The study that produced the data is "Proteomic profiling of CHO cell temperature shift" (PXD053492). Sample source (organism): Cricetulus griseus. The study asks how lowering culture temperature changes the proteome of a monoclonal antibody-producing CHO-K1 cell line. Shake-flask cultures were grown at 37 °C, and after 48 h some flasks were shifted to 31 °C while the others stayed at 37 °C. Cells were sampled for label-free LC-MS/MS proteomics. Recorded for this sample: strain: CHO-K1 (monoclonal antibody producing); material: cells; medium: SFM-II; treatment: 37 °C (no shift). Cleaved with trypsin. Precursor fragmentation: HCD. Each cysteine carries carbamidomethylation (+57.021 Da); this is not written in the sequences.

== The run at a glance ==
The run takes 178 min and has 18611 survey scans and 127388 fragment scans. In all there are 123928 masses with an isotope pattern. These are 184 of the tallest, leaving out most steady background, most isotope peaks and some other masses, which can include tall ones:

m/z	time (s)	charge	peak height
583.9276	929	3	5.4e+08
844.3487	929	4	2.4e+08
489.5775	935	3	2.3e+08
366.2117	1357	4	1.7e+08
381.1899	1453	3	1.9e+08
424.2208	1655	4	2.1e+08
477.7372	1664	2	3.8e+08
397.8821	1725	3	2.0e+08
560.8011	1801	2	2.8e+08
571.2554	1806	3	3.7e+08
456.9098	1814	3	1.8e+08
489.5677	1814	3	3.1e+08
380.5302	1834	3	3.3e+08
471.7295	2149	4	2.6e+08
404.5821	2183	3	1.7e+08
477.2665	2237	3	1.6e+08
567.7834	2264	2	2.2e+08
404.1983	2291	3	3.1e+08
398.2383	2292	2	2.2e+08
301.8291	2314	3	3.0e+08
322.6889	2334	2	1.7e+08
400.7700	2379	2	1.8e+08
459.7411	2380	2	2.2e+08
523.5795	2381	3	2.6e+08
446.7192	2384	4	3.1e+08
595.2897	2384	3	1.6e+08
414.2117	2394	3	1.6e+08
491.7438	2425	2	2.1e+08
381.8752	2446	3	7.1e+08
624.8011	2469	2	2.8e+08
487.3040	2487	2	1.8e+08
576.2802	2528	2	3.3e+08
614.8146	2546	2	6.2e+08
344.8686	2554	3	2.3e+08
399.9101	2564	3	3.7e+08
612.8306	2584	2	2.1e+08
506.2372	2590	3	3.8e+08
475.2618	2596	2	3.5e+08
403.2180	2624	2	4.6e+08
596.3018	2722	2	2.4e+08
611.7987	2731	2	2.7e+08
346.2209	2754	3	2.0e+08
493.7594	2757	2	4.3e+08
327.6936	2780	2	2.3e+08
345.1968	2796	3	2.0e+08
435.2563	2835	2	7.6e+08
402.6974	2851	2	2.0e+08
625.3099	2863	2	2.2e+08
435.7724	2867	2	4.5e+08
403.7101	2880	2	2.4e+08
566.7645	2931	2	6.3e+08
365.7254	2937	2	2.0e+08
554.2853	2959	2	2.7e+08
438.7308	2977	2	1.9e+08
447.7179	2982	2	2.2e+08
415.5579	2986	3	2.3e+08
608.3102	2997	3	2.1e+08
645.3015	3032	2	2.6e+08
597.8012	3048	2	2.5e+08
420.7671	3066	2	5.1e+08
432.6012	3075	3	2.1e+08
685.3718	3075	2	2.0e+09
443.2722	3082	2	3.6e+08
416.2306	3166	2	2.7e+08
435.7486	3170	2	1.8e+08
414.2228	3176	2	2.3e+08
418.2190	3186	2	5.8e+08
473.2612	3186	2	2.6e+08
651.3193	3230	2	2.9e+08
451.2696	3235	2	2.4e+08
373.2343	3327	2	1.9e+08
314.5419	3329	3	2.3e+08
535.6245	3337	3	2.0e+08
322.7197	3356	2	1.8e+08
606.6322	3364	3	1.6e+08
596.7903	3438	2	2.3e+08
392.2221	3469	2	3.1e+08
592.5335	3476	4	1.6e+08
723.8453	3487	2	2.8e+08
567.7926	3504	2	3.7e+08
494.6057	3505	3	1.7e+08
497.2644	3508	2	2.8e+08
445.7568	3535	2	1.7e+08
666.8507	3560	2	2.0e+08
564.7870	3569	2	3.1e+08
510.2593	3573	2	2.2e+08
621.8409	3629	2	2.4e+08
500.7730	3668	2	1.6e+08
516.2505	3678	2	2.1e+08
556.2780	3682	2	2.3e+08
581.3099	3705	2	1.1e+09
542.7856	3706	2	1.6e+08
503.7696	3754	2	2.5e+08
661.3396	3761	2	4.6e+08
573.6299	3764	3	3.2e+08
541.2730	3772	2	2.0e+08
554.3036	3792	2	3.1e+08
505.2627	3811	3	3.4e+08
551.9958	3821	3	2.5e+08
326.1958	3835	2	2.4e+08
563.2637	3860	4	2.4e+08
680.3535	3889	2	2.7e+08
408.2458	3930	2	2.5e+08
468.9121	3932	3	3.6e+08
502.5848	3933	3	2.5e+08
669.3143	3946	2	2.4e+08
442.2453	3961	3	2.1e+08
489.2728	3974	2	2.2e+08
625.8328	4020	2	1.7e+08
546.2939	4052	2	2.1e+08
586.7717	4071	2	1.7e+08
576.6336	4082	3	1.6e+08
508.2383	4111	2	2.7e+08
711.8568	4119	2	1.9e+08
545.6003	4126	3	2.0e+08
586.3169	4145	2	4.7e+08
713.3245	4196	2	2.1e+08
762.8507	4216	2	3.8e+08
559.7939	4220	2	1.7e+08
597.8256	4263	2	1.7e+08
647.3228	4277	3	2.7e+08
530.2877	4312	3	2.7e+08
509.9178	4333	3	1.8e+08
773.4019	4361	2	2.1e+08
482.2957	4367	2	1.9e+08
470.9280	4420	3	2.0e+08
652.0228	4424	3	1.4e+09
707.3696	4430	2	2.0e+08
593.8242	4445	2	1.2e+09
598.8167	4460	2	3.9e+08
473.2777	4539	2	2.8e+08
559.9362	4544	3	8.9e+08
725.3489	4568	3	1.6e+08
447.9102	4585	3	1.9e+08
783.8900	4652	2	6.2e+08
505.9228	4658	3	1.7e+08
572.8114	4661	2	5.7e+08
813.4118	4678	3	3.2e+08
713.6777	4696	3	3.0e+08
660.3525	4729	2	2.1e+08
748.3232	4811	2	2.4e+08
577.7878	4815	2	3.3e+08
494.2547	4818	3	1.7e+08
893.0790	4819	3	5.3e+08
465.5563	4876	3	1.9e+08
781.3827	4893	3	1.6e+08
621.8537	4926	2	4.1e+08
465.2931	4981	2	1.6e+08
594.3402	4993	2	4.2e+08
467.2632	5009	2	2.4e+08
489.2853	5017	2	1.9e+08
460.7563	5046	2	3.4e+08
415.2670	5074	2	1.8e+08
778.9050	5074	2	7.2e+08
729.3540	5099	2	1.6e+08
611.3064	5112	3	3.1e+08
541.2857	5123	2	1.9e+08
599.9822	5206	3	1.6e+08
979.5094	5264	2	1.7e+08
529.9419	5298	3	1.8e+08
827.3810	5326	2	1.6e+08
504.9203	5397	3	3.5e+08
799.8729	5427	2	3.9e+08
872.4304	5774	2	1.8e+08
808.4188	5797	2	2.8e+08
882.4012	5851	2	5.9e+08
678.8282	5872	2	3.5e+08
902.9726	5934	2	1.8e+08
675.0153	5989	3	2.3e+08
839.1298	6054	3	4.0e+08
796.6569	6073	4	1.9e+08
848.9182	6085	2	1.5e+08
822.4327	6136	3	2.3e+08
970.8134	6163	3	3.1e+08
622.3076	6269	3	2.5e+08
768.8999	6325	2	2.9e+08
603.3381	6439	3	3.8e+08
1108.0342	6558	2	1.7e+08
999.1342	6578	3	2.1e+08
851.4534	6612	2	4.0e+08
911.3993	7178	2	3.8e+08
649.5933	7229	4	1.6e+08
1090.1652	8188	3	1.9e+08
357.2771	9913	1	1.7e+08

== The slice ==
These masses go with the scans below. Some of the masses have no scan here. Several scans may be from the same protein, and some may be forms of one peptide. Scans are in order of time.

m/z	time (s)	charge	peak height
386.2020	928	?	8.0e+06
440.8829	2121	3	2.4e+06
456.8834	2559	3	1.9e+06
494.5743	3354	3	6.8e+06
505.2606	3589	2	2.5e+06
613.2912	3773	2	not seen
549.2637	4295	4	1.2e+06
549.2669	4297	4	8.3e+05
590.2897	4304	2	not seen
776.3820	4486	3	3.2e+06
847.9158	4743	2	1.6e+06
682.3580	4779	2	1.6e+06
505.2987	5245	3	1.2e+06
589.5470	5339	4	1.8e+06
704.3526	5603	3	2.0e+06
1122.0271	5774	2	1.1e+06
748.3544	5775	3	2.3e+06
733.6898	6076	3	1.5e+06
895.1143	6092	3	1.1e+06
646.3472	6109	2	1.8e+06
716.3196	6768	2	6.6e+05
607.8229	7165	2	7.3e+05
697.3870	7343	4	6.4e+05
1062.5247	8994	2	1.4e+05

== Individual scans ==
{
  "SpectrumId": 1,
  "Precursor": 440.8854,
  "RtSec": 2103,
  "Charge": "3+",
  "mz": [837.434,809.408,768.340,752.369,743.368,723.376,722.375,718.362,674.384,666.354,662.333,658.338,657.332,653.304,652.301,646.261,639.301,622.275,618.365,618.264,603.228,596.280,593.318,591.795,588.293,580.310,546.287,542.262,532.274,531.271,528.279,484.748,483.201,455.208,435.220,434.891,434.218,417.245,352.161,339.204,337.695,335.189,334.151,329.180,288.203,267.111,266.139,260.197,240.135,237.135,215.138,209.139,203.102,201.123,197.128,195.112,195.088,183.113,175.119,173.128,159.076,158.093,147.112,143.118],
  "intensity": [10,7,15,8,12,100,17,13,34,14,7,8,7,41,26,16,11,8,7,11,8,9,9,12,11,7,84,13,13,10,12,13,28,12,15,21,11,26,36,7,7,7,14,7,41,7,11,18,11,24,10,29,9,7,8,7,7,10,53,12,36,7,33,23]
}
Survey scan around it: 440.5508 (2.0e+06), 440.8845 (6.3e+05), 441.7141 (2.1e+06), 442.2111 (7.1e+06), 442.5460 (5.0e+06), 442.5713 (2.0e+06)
Proposed peptides:
1. HVDMYKEELR at M+1: 99%
Protein: Torsin-3A (Tor3a, A0A9J7G3X0)
Matched peaks: 175.119 = y1+, 288.203 = y2+, 417.245 = y3+, 546.287 = y4+, 674.384 = y5+, 337.695 = y5++, 484.748 = y7++, 542.262 = y8++, 591.795 = y9++, 237.135 = b2+, 352.161 = b3+, 483.201 = b4+, 646.261 = b5+, 158.093 = y1-NH3+, 528.279 = y4-H2O+, 329.180 = y5-NH3++, 334.151 = b3-H2O+, 209.139 = a2+, 455.208 = a4+

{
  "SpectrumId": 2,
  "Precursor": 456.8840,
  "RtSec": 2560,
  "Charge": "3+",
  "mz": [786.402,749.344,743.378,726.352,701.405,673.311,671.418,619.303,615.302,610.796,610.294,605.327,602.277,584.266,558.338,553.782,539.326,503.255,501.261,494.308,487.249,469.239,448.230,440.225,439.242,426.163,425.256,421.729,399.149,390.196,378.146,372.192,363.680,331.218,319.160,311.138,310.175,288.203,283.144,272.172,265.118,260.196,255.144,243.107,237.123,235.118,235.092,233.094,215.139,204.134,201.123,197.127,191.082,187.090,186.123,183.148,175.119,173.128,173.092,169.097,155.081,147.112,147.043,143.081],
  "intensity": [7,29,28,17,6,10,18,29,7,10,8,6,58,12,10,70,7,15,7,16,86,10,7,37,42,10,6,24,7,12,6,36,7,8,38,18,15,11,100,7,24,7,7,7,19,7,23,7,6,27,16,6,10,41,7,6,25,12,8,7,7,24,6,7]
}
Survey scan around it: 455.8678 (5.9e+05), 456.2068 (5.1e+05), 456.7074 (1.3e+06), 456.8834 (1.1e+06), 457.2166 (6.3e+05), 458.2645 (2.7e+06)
Proposed peptides:
1. MMTYVPEGERR: 99%
Protein: Torsin-3A (Tor3a, A0A9J7G3X0)
Matched peaks: 175.119 = y1+, 331.218 = y2+, 743.378 = y6+, 372.192 = y6++, 421.729 = y7++, 503.255 = y8++, 553.782 = y9++, 619.303 = y10++, 726.352 = y6-NH3+, 363.680 = y6-NH3++, 610.294 = y10-H2O++, 235.092 = a2+, 610.796 = y10-H2O++ M+1

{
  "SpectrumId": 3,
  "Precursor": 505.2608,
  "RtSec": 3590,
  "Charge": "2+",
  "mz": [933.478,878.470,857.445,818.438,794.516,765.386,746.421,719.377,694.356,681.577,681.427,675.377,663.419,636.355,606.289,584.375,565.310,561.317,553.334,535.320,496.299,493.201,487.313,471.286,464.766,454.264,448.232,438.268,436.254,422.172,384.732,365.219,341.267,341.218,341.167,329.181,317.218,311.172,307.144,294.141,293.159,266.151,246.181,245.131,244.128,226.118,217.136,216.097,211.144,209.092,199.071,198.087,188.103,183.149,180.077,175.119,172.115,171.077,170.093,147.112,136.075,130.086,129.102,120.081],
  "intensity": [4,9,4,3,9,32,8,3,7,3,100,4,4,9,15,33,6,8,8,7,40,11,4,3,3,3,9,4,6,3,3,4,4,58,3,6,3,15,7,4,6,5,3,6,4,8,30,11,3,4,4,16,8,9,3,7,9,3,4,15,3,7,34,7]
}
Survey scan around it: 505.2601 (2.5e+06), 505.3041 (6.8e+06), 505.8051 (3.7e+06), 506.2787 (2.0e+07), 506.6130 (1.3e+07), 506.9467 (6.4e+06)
Proposed peptides:
1. MLAENLYR: 90%
Protein: Torsin-3A (Tor3a, A0A9J7G3X0)
Matched peaks: 175.119 = y1+, 565.310 = y4+, 694.356 = y5+, 765.386 = y6+, 878.470 = y7+, 245.131 = b2+, 217.136 = a2+, 136.075 = imm. Y
Likely also present: QSLPPGLAVK/2 at m/z 505.30, with 147.112 = y1+, 216.097 = b2+, 246.181 = y2+, 317.218 = y3+, 329.181 = b3+, 584.375 = y6+, 681.427 = y7+, 794.516 = y8+

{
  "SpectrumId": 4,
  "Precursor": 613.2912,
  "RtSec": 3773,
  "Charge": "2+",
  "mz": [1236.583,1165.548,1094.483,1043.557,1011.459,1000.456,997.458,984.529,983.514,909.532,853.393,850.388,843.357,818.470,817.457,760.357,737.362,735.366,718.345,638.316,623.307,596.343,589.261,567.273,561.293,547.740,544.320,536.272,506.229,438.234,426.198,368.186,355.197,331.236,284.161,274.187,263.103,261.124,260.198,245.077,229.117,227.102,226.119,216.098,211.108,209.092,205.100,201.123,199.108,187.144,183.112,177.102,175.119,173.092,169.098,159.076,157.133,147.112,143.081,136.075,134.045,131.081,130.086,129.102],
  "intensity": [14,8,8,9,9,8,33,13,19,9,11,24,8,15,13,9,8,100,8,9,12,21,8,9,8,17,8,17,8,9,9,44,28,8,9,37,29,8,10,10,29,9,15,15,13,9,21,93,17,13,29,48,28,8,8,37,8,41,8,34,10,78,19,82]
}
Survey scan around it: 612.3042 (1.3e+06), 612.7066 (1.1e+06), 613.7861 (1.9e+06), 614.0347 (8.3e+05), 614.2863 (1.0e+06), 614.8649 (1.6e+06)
Proposed peptides:
1. EVFDPAEQYK: 99%
Protein: Caspase-6 (H671_1g1853, A0A061ILV3)
Matched peaks: 147.112 = y1+, 438.234 = y3+, 567.273 = y4+, 638.316 = y5+, 735.366 = y6+, 368.186 = y6++, 850.388 = y7+, 997.458 = y8+, 229.117 = b2+, 129.102 = y1-H2O+, 130.086 = y1-NH3+, 718.345 = y6-NH3+, 211.108 = b2-H2O+, 201.123 = a2+, 426.198 = internal PAEQ, 589.261 = internal PAEQY, 136.075 = imm. Y

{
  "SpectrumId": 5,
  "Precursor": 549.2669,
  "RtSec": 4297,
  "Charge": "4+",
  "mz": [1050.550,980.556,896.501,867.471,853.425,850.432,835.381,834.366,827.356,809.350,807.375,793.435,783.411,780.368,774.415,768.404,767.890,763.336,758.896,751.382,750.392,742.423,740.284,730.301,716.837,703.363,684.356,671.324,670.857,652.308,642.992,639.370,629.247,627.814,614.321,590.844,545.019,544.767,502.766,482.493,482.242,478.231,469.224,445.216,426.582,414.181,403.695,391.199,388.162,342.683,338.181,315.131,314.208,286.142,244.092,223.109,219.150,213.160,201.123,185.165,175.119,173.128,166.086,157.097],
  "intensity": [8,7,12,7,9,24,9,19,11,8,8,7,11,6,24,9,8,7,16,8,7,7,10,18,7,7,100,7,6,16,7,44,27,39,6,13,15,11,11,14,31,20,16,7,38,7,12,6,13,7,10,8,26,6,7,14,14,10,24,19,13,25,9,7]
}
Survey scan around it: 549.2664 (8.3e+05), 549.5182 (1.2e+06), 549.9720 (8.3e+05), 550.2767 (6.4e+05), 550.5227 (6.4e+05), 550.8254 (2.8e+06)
Proposed peptides:
1. SYHGGSAPLRVELPTCMYR: 99%
Protein: Aminoacyl tRNA synthase complex-interacting multifunctional protein 2 (AIMP2, Q9WVM7)
Matched peaks: 175.119 = y1+, 338.181 = y2+, 469.224 = y3+, 629.247 = y4+, 315.131 = y4++, 730.301 = y5+, 827.356 = y6+, 414.181 = y6++, 767.890 = y12++, 388.162 = b3+, 627.814 = b12++, 684.356 = b13++, 783.411 = b15++, 809.350 = y6-H2O+, 758.896 = y12-H2O++, 223.109 = a2+, 544.767 = parent-H2O++++, 545.019 = parent-NH3++++

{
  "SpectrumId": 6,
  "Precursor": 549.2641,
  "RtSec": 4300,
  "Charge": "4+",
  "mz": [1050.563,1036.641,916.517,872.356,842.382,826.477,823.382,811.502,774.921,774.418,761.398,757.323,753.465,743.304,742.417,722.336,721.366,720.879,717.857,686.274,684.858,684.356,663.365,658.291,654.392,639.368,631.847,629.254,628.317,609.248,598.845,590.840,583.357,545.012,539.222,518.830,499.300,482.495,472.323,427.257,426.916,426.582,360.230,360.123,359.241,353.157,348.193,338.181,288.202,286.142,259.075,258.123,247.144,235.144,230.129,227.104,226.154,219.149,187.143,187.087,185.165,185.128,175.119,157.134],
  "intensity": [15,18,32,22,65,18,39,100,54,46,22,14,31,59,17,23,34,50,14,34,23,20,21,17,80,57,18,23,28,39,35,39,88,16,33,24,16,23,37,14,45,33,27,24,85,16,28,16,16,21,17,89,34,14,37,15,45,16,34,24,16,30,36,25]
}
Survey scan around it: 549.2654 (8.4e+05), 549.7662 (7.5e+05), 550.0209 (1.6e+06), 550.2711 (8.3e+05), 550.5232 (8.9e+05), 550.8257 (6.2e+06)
The same precursor as scan 5 and at about the same time. Shared peaks include scan 5's b13++, y1+, y2+ and y4+.
Proposed peptides:
1. SYHGGSAPLRVELPTCMYR: 90%
Protein: Aminoacyl tRNA synthase complex-interacting multifunctional protein 2 (AIMP2, Q9WVM7)
Matched peaks: 175.119 = y1+, 338.181 = y2+, 629.254 = y4+, 757.323 = b8+, 684.356 = b13++, 545.012 = parent-NH3++++, 684.858 = b13++ M+1

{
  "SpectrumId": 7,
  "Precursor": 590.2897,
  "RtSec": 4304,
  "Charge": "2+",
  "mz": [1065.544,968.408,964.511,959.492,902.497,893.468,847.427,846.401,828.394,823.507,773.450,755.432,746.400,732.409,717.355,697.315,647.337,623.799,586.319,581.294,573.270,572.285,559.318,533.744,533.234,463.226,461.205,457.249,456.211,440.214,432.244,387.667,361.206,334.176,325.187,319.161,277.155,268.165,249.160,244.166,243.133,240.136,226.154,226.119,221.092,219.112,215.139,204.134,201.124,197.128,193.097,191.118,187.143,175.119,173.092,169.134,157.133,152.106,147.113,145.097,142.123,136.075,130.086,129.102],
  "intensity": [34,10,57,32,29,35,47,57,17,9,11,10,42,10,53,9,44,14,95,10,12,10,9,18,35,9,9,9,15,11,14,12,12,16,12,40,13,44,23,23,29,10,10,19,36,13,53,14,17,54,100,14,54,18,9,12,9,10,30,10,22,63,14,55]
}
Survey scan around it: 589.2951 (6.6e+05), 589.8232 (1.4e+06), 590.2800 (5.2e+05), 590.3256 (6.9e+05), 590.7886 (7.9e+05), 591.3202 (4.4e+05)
Proposed peptides:
1. GYLEMPQVDK: 99%
Protein: Torsin-3A (Tor3a, A0A9J7G3X0)
Matched peaks: 147.113 = y1+, 361.206 = y3+, 586.319 = y5+, 717.355 = y6+, 846.401 = y7+, 959.492 = y8+, 221.092 = b2+, 334.176 = b3+, 129.102 = y1-H2O+, 130.086 = y1-NH3+, 828.394 = y7-H2O+, 193.097 = a2+, 325.187 = internal PQV, 440.214 = internal PQVD, 136.075 = imm. Y

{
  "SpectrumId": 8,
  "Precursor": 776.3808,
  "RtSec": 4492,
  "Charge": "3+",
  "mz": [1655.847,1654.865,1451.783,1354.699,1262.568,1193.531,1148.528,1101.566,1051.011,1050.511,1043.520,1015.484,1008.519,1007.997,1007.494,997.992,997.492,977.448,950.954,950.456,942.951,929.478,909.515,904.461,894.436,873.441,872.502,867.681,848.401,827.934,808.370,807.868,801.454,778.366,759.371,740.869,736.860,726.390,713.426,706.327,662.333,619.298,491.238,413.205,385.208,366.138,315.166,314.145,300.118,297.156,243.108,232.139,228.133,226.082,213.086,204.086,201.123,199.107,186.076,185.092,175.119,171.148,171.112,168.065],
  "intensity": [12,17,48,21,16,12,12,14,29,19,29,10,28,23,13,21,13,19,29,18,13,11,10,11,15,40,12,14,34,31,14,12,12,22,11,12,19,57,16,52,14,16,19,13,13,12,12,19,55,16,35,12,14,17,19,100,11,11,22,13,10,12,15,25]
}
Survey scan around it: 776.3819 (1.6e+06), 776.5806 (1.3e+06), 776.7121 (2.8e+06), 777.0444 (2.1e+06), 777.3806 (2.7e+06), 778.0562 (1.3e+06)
Proposed peptides:
1. AGVSISVVHGNLSEEAASQMQGR: 99%
Protein: Oxygen-dependent coproporphyrinogen-III oxidase, mitochondrial (Cpox, A0A8C2M310)
Matched peaks: 175.119 = y1+, 232.139 = y2+, 491.238 = y4+, 619.298 = y5+, 706.327 = y6+, 848.401 = y8+, 977.448 = y9+, 1193.531 = y11+, 807.868 = y15++, 950.456 = y18++, 1050.511 = y20++, 228.133 = b3+, 315.166 = b4+, 713.426 = b8+, 759.371 = y7-H2O+, 997.992 = y19-H2O++, 297.156 = b4-H2O+, 808.370 = y15++ M+1, 950.954 = y18++ M+1, 1051.011 = y20++ M+1

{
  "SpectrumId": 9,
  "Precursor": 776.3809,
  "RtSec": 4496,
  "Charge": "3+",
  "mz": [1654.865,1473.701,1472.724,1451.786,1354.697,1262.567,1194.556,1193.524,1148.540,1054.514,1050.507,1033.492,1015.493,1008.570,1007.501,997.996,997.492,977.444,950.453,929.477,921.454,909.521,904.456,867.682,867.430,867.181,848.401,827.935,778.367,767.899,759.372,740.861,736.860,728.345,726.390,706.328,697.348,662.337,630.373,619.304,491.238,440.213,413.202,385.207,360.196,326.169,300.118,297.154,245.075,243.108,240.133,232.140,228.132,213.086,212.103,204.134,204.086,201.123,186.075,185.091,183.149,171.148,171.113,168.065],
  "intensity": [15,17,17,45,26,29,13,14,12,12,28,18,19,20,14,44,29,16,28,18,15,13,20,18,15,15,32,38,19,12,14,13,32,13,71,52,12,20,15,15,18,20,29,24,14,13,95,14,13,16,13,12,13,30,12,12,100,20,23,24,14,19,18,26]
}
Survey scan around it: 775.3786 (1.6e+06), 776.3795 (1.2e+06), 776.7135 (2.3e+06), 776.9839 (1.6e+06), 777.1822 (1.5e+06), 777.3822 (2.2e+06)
The same precursor as scan 8 and at about the same time. Recurring here: that scan's y4+, y5+, y6+, y8+, y9+, y11+, y18++ and y20++.
Proposed peptides:
1. AGVSISVVHGNLSEEAASQMQGR: 90%
Protein: Oxygen-dependent coproporphyrinogen-III oxidase, mitochondrial (Cpox, A0A8C2M310)
Matched peaks: 232.140 = y2+, 360.196 = y3+, 491.238 = y4+, 619.304 = y5+, 706.328 = y6+, 848.401 = y8+, 977.444 = y9+, 1193.524 = y11+, 950.453 = y18++, 1050.507 = y20++, 228.132 = b3+, 997.996 = y19-H2O++, 297.154 = b4-H2O+

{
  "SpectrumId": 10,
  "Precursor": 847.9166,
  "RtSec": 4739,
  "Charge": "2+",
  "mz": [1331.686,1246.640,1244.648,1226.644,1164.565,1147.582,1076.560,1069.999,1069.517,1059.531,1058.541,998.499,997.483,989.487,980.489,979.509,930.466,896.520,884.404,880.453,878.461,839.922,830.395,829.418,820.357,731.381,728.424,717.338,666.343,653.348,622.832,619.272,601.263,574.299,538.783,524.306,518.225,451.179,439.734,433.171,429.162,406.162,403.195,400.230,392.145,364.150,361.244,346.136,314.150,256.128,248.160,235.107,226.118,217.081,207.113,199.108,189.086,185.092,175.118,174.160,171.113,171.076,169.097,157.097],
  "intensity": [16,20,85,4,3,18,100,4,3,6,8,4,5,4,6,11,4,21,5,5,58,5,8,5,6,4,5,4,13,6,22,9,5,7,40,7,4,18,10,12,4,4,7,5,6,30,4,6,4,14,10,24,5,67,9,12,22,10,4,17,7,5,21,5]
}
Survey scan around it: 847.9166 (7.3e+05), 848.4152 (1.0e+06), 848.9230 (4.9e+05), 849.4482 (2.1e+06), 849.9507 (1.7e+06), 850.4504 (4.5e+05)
Proposed peptides:
1. SEFSPAPTPQEYLTK: 99%
Protein: Tetratricopeptide repeat protein 27 (Ttc27, A0A9J7GCC2)
Matched peaks: 248.160 = y2+, 361.244 = y3+, 524.306 = y4+, 653.348 = y5+, 878.461 = y7+, 439.734 = y7++, 979.509 = y8+, 1076.560 = y9+, 538.783 = y9++, 574.299 = y10++, 1244.648 = y11+, 622.832 = y11++, 1331.686 = y12+, 666.343 = y12++, 217.081 = b2+, 364.150 = b3+, 451.179 = b4+, 619.272 = b6+, 1058.541 = y9-H2O+, 1059.531 = y9-NH3+, 1226.644 = y11-H2O+, 346.136 = b3-H2O+, 433.171 = b4-H2O+, 601.263 = b6-H2O+, 189.086 = a2+, 157.097 = internal SP-CO, 169.097 = internal PA, 171.113 = internal PT-CO, 185.092 = internal SP, 199.108 = internal PT, 207.113 = internal FS-CO, 226.118 = internal PQ, 235.107 = internal FS, 256.128 = internal SPA, 403.195 = internal FSPA, 518.225 = internal PQEY

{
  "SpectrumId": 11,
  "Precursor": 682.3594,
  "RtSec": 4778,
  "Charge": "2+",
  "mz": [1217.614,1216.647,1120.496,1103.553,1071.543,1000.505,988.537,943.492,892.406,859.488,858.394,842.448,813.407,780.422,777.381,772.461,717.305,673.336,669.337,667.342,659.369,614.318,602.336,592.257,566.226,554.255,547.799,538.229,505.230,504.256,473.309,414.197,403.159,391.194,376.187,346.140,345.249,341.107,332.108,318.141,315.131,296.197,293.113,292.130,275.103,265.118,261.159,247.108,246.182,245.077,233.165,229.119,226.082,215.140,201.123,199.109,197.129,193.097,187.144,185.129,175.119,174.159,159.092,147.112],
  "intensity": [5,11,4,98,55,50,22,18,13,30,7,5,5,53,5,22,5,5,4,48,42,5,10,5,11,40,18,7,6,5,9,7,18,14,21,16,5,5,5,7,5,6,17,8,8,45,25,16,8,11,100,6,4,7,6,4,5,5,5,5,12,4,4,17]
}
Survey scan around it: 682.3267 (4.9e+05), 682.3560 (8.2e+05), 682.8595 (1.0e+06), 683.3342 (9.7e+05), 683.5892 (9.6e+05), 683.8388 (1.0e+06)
Proposed peptides:
1. FLDESLGEQVVK: 99%
Protein: Small subunit processome component 20-like (Utp20, G3H683)
Matched peaks: 147.112 = y1+, 246.182 = y2+, 345.249 = y3+, 473.309 = y4+, 659.369 = y6+, 772.461 = y7+, 859.488 = y8+, 988.537 = y9+, 1103.553 = y10+, 1216.647 = y11+, 261.159 = b2+, 376.187 = b3+, 505.230 = b4+, 592.257 = b5+, 1217.614 = b11+, 842.448 = y8-NH3+, 233.165 = a2+, 201.123 = internal SL, 229.119 = internal LD, 245.077 = internal DE, 315.131 = internal GEQ, 332.108 = internal DES, 414.197 = internal GEQV

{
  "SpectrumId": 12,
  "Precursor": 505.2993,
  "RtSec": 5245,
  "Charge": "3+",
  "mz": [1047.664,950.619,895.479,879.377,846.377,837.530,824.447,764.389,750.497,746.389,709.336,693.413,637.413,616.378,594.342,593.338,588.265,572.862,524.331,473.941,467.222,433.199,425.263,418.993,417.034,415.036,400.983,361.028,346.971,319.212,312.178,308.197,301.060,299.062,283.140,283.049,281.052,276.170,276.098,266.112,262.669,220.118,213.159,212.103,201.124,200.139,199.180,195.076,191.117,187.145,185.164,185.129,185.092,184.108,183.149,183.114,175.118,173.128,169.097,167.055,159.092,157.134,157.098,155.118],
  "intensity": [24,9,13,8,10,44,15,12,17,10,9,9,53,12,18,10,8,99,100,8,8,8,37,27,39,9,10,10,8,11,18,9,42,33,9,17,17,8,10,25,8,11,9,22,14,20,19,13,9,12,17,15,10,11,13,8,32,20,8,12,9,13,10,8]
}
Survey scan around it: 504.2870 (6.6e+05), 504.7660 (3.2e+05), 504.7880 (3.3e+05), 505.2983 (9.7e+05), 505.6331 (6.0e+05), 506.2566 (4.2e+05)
Proposed peptides:
1. NPASPPISLLVLHR: 99%
Protein: Aminoacyl tRNA synthase complex-interacting multifunctional protein 2 (AIMP2, Q9WVM7)
Matched peaks: 175.118 = y1+, 312.178 = y2+, 425.263 = y3+, 524.331 = y4+, 262.669 = y4++, 637.413 = y5+, 319.212 = y5++, 750.497 = y6+, 837.530 = y7+, 950.619 = y8+, 1047.664 = y9+, 572.862 = y10++, 616.378 = y11++, 212.103 = b2+, 283.140 = b3+, 467.222 = b5+, 764.389 = b8+, 195.076 = b2-NH3+, 266.112 = b3-NH3+, 746.389 = b8-H2O+, 184.108 = a2+, 157.098 = internal SP-CO, 169.097 = internal PA, 173.128 = internal IS-CO, 183.114 = internal IS-H2O, 185.092 = internal SP, 185.164 = internal LV-CO, 201.124 = internal IS, 213.159 = internal LV, 308.197 = internal PPI

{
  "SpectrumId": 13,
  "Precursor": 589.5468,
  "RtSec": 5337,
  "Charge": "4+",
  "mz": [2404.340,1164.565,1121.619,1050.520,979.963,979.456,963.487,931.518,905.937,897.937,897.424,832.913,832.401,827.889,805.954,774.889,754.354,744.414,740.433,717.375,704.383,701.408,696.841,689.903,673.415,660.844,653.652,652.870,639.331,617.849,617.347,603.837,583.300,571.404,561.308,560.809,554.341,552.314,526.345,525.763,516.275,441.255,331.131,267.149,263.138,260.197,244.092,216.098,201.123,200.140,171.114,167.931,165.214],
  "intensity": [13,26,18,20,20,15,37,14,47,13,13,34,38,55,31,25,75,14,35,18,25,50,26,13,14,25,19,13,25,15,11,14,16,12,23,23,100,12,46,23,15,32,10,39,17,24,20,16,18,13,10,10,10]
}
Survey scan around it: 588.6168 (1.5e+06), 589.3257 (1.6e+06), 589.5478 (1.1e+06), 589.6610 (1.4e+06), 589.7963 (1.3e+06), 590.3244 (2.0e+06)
Proposed peptides:
1. RGIGGIFFDDLNSPSKEEAFR: 90%
Protein: Oxygen-dependent coproporphyrinogen-III oxidase, mitochondrial (Cpox, A0A8C2M310)
Matched peaks: 1050.520 = y9+, 525.763 = y9++, 1164.565 = y10+, 639.331 = y11++, 754.354 = y13++, 827.889 = y14++, 441.255 = b5+, 554.341 = b6+, 701.408 = b7+, 696.841 = b13++, 526.345 = a6+, 673.415 = a7+

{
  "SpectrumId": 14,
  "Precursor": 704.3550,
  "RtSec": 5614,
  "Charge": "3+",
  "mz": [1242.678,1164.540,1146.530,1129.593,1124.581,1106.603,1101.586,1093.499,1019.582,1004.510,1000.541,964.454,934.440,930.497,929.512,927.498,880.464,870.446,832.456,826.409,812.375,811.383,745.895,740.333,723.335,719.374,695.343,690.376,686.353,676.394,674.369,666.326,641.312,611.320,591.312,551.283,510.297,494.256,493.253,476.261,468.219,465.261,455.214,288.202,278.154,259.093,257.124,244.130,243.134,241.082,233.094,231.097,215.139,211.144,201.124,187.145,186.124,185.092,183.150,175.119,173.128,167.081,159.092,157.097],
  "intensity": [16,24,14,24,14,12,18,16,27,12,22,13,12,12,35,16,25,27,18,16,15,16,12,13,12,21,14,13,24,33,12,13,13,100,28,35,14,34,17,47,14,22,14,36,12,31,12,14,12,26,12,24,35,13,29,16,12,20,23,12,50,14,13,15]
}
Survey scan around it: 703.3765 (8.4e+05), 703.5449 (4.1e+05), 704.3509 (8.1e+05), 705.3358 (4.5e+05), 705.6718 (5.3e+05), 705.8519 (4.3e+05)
Proposed peptides:
1. EEITMQHLEAPLQAEIMK: 99%
Protein: Torsin-3A (Tor3a, A0A9J7G3X0)
Matched peaks: 278.154 = y2+, 591.312 = y5+, 719.374 = y6+, 832.456 = y7+, 929.512 = y8+, 465.261 = y8++, 1000.541 = y9+, 1129.593 = y10+, 1242.678 = y11+, 690.376 = y12++, 870.446 = y15++, 259.093 = b2+, 745.895 = y13-NH3++, 241.082 = b2-H2O+, 455.214 = b4-H2O+, 964.454 = b8-H2O+, 1093.499 = b9-H2O+, 1164.540 = b10-H2O+, 231.097 = a2+

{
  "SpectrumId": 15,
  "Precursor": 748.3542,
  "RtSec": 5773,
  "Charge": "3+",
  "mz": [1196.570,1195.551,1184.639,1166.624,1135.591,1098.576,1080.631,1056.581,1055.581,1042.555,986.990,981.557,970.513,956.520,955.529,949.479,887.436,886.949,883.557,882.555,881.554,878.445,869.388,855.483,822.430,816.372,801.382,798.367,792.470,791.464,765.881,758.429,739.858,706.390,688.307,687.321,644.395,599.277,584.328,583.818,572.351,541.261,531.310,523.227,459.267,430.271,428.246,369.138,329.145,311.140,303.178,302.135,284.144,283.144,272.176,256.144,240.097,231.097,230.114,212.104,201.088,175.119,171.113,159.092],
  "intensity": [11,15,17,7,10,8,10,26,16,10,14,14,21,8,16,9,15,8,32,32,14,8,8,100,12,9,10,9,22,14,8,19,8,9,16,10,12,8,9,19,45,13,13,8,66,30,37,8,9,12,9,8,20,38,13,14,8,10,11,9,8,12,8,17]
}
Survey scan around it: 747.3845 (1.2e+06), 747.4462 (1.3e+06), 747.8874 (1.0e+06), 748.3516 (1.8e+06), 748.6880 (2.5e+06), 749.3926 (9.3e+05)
Proposed peptides:
1. GATSLEQEAEEQDPWLGVQR: 99%
Protein: Torsin-3A (Tor3a, A0A9J7G3X0)
Matched peaks: 175.119 = y1+, 303.178 = y2+, 459.267 = y4+, 572.351 = y5+, 758.429 = y6+, 855.483 = y7+, 428.246 = y7++, 970.513 = y8+, 1098.576 = y9+, 230.114 = b3+, 816.372 = b8+, 212.104 = b3-H2O+, 541.261 = b6-H2O+, 798.367 = b8-H2O+, 329.145 = internal QEA, 159.092 = imm. W
Likely also present: YFQTYFLTPSVK/2 at m/z 747.38, with 311.140 = b2+, 531.310 = y5+, 644.395 = y6+, 791.464 = y7+, 1055.581 = y9+

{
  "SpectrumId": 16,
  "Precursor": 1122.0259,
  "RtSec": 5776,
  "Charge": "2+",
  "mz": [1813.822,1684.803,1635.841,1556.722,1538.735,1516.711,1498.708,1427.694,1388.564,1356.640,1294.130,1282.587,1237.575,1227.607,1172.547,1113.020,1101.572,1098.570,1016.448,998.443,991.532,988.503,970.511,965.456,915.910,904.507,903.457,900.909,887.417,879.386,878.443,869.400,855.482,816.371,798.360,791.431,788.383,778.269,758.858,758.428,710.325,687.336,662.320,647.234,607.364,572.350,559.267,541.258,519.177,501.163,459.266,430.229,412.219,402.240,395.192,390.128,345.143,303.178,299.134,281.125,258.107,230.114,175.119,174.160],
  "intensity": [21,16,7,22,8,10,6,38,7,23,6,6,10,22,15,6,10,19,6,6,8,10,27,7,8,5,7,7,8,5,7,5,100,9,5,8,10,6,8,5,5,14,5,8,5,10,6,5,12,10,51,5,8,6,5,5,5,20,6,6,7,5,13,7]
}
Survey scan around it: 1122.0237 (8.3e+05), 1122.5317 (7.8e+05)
Same neutral mass as scan 15, in a different charge state and at about the same time. Shared peaks include that scan's y1+, y2+, y4+, y5+, y6+, y7+, y8+ and y9+.
Proposed peptides:
1. GATSLEQEAEEQDPWLGVQR: 99%
Protein: Torsin-3A (Tor3a, A0A9J7G3X0)
Matched peaks: 175.119 = y1+, 303.178 = y2+, 402.240 = y3+, 459.266 = y4+, 572.350 = y5+, 758.428 = y6+, 855.482 = y7+, 970.511 = y8+, 1098.570 = y9+, 1227.607 = y10+, 1356.640 = y11+, 1427.694 = y12+, 1556.722 = y13+, 1684.803 = y14+, 1813.822 = y15+, 230.114 = b3+, 430.229 = b5+, 559.267 = b6+, 687.336 = b7+, 816.371 = b8+, 887.417 = b9+, 1016.448 = b10+, 1388.564 = b13+, 1538.735 = y13-H2O+, 299.134 = b4-H2O+, 412.219 = b5-H2O+, 541.258 = b6-H2O+, 798.360 = b8-H2O+, 869.400 = b9-H2O+, 998.443 = b10-H2O+, 1113.020 = parent-H2O++, 258.107 = internal EQ

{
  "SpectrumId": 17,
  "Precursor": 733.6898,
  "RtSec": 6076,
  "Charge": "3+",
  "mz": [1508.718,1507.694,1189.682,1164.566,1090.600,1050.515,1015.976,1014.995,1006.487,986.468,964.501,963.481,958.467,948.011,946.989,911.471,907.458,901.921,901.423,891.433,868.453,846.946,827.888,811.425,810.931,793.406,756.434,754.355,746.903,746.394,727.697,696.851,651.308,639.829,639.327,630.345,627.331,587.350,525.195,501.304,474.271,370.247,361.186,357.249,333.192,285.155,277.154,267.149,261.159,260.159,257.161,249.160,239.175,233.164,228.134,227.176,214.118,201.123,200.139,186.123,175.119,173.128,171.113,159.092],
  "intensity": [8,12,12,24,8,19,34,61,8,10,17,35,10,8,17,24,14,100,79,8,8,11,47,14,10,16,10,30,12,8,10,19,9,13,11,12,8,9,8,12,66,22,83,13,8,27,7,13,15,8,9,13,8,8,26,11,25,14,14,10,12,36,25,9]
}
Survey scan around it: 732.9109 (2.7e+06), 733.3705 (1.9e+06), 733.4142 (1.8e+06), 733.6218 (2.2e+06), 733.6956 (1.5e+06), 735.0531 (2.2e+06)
Against scan 13, this peptide measures about 156.11 Da lighter. The peaks in common include that scan's y9+, y10+, y11++, y13++ and y14++.
Proposed peptides:
1. GIGGIFFDDLNSPSKEEAFR: 99%
Protein: Oxygen-dependent coproporphyrinogen-III oxidase, mitochondrial (Cpox, A0A8C2M310)
Matched peaks: 175.119 = y1+, 651.308 = y5+, 963.481 = y8+, 1050.515 = y9+, 1164.566 = y10+, 639.327 = y11++, 1507.694 = y13+, 754.355 = y13++, 827.888 = y14++, 901.423 = y15++, 986.468 = y17++, 1014.995 = y18++, 171.113 = b2+, 228.134 = b3+, 285.155 = b4+, 200.139 = a3+, 257.161 = a4+, 727.697 = parent-H2O+++, 525.195 = internal FFDD, 639.829 = y11++ M+1, 901.921 = y15++ M+1

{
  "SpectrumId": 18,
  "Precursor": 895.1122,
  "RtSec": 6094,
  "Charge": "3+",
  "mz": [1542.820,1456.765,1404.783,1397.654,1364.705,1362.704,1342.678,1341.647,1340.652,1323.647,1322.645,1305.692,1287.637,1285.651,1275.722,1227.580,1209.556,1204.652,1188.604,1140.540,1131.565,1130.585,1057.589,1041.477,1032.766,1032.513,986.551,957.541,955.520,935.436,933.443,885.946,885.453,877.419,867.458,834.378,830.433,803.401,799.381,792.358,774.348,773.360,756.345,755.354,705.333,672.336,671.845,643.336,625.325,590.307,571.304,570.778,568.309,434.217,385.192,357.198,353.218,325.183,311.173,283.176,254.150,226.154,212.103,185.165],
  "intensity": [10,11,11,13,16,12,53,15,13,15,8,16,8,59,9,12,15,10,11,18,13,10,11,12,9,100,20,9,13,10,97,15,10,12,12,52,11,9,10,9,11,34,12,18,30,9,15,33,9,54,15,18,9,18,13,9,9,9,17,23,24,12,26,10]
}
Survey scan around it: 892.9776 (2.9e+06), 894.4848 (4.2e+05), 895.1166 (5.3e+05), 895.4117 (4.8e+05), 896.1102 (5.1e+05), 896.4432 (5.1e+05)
Proposed peptides:
1. IGQNCSIGPNVSLGPGVVVEDGVCVR at M+1: 99%
Protein: Mannose-1-phosphate guanylyltransferase catalytic subunit beta (Gmppb, A0A8C2QP26)
Matched peaks: 434.217 = y3+, 590.307 = y5+, 705.333 = y6+, 834.378 = y7+, 933.443 = y8+, 1032.513 = y9+, 1188.604 = y11+, 1285.651 = y12+, 643.336 = y12++, 1342.678 = y13+, 671.845 = y13++, 773.360 = b7+, 1041.477 = b10+, 1140.540 = b11+, 1227.580 = b12+, 1340.652 = b13+, 755.354 = b7-H2O+, 1209.556 = b12-H2O+, 1322.645 = b13-H2O+, 1323.647 = b13-NH3+, 212.103 = internal PN, 254.150 = internal PGV, 311.173 = internal PNV, 353.218 = internal PGVV, 568.309 = internal PNVSLG, 1341.647 = b13+ M+1

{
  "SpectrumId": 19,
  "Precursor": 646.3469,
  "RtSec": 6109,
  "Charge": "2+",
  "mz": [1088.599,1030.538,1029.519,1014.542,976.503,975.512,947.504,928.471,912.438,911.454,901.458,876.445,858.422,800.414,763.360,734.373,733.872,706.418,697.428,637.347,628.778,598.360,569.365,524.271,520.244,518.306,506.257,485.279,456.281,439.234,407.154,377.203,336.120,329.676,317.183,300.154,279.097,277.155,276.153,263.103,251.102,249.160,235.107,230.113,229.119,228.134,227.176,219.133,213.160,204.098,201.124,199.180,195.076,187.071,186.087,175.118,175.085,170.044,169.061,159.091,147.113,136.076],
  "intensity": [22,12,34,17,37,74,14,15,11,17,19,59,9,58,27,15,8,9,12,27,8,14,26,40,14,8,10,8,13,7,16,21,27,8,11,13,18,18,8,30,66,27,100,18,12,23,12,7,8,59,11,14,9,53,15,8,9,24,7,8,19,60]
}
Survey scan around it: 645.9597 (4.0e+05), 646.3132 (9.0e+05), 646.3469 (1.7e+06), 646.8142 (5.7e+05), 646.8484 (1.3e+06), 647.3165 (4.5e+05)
Proposed peptides:
1. DYGALKDIVINA: 99%
Protein: Aminoacyl tRNA synthase complex-interacting multifunctional protein 2 (AIMP2, Q9WVM7)
Matched peaks: 204.098 = y2+, 317.183 = y3+, 279.097 = b2+, 336.120 = b3+, 407.154 = b4+, 520.244 = b5+, 763.360 = b7+, 876.445 = b8+, 975.512 = b9+, 1088.599 = b10+, 186.087 = y2-H2O+, 187.071 = y2-NH3+, 300.154 = y3-NH3+, 251.102 = a2+, 637.347 = parent-H2O++, 201.124 = internal DI-CO, 213.160 = internal IV, 228.134 = internal IN, 229.119 = internal DI, 456.281 = internal KDIV, 136.076 = imm. Y

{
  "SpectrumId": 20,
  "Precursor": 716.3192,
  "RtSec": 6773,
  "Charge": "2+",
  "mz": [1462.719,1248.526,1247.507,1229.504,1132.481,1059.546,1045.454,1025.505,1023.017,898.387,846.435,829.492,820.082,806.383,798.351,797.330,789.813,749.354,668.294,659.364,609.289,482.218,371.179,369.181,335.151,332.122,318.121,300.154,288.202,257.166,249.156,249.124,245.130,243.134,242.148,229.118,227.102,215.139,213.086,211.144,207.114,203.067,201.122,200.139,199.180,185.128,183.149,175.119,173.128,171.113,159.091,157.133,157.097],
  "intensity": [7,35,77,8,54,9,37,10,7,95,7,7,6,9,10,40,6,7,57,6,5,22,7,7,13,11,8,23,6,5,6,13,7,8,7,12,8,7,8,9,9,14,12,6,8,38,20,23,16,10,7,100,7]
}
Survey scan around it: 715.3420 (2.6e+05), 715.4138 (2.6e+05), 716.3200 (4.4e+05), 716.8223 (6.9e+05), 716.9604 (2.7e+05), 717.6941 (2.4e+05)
Proposed peptides:
1. ALDSFTEWFCR: 99%
Protein: Torsin-3A (Tor3a, A0A9J7G3X0)
Matched peaks: 175.119 = y1+, 335.151 = y2+, 482.218 = y3+, 668.294 = y4+, 797.330 = y5+, 898.387 = y6+, 1045.454 = y7+, 1132.481 = y8+, 1247.507 = y9+, 185.128 = b2+, 300.154 = b3+, 318.121 = y2-NH3+, 1229.504 = y9-H2O+, 369.181 = b4-H2O+, 157.133 = a2+, 201.122 = internal LD-CO, 203.067 = internal DS, 229.118 = internal LD, 249.124 = internal FT, 159.091 = imm. W

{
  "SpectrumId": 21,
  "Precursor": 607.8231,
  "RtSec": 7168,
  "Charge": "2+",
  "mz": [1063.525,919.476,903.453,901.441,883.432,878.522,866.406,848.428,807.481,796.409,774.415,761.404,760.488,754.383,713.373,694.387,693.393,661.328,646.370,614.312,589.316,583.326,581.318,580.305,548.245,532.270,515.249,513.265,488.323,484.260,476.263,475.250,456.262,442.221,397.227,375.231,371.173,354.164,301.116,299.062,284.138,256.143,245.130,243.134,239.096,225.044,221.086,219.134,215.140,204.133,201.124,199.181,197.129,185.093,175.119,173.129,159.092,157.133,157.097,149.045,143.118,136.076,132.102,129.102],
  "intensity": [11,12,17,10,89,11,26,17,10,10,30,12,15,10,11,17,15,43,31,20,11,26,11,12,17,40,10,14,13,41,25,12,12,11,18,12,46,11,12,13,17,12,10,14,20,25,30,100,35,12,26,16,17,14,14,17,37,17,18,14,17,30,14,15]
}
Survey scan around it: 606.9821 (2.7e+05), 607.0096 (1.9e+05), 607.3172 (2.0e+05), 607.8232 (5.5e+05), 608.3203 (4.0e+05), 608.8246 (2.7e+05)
Proposed peptides:
1. SPWLVGNELTV: 99%
Protein: Aminoacyl tRNA synthase complex-interacting multifunctional protein 2 (AIMP2, Q9WVM7)
Matched peaks: 219.134 = y2+, 185.093 = b2+, 371.173 = b3+, 484.260 = b4+, 583.326 = b5+, 754.383 = b7+, 883.432 = b8+, 201.124 = y2-H2O+, 614.312 = y6-H2O+, 713.373 = y7-H2O+, 866.406 = b8-NH3+, 157.097 = a2+, 456.262 = a4+, 301.116 = internal GNE, 397.227 = internal PWL, 159.092 = imm. W

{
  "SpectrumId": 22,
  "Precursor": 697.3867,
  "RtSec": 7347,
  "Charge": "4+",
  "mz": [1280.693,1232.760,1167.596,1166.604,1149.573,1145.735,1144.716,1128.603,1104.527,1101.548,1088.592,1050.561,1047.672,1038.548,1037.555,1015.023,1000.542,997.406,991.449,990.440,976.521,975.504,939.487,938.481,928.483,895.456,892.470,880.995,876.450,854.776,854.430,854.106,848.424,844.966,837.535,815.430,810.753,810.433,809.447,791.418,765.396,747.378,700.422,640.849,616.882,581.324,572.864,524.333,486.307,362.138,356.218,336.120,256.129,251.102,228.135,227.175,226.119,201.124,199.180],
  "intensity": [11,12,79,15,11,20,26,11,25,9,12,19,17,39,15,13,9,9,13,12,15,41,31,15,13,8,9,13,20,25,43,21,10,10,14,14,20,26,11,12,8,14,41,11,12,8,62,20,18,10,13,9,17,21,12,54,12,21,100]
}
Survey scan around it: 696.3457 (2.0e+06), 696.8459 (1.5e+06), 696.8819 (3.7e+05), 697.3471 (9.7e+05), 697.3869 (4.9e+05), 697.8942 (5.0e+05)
Compared with scan 12, this peptide measures about 1272.64 Da heavier. Shared peaks include that scan's y4+, y7+, y9+ and y10++.
Proposed peptides:
1. DYGALKDIVINANPASPPISLLVLHR: 90%
Protein: Aminoacyl tRNA synthase complex-interacting multifunctional protein 2 (AIMP2, Q9WVM7)
Matched peaks: 524.333 = y4+, 837.535 = y7+, 1047.672 = y9+, 1144.716 = y10+, 572.864 = y10++, 700.422 = y13++, 336.120 = b3+, 876.450 = b8+, 975.504 = b9+, 1088.592 = b10+, 251.102 = a2+, 256.129 = internal PAS

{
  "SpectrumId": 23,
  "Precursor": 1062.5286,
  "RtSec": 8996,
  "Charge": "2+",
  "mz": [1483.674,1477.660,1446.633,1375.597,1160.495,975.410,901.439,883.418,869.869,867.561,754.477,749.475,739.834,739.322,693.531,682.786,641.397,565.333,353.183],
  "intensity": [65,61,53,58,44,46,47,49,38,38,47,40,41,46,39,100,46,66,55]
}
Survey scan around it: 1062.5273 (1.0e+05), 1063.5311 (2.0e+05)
Proposed peptides:
1. (-17.03)-QLQVLLAYAEEDIYDTTR: 90%
Protein: Small subunit processome component 20-like (Utp20, G3H683)
Matched peaks: 883.418 = y7+, 1375.597 = y11+, 1446.633 = y12+, 353.183 = b3+, 565.333 = b5+

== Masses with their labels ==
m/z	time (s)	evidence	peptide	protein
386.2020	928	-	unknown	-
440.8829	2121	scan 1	HVDMYKEELR at M+1	Tor3a
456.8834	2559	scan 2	MMTYVPEGERR	Tor3a
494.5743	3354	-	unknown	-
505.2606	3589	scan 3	MLAENLYR	Tor3a
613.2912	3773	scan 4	EVFDPAEQYK	Caspase-6 (A0A061ILV3)
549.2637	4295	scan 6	SYHGGSAPLRVELPTCMYR	AIMP2
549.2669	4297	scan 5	SYHGGSAPLRVELPTCMYR	AIMP2
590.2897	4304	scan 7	GYLEMPQVDK	Tor3a
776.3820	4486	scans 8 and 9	AGVSISVVHGNLSEEAASQMQGR	Cpox
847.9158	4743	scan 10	SEFSPAPTPQEYLTK	Ttc27
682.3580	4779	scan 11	FLDESLGEQVVK	Utp20
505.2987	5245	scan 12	NPASPPISLLVLHR	AIMP2
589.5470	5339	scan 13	RGIGGIFFDDLNSPSKEEAFR	Cpox
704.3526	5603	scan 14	EEITMQHLEAPLQAEIMK	Tor3a
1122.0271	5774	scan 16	GATSLEQEAEEQDPWLGVQR	Tor3a
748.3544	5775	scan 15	GATSLEQEAEEQDPWLGVQR	Tor3a
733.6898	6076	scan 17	GIGGIFFDDLNSPSKEEAFR	Cpox
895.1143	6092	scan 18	IGQNCSIGPNVSLGPGVVVEDGVCVR at M+1	Gmppb
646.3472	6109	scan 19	DYGALKDIVINA	AIMP2
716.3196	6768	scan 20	ALDSFTEWFCR	Tor3a
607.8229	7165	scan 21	SPWLVGNELTV	AIMP2
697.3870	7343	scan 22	DYGALKDIVINANPASPPISLLVLHR	AIMP2
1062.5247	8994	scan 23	(-17.03)-QLQVLLAYAEEDIYDTTR	Utp20

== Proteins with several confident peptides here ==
- Scans 1, 2, 3, 7, 14, 15, 16 and 20: 7 peptides of Torsin-3A (Tor3a, A0A9J7G3X0). These scans cover residues 56-75, 124-134, 178-187, 207-214, 236-245, 323-340 and 397-407 of its 425 residues.
- Scans 5, 6, 12, 19, 21 and 22: 5 peptides of Aminoacyl tRNA synthase complex-interacting multifunctional protein 2 (AIMP2, Q9WVM7). These scans cover residues 8-26, 115-140 and 266-276 of its 320 residues.
- Scans 8, 9, 13 and 17: 3 peptides of Oxygen-dependent coproporphyrinogen-III oxidase, mitochondrial (Cpox, A0A8C2M310). These scans cover residues 192-214 and 321-341 of its 443 residues.
- Scans 11 and 23: 2 peptides of Small subunit processome component 20-like (Utp20, G3H683). These scans cover residues 2201-2218 and 2542-2553 of its 2786 residues.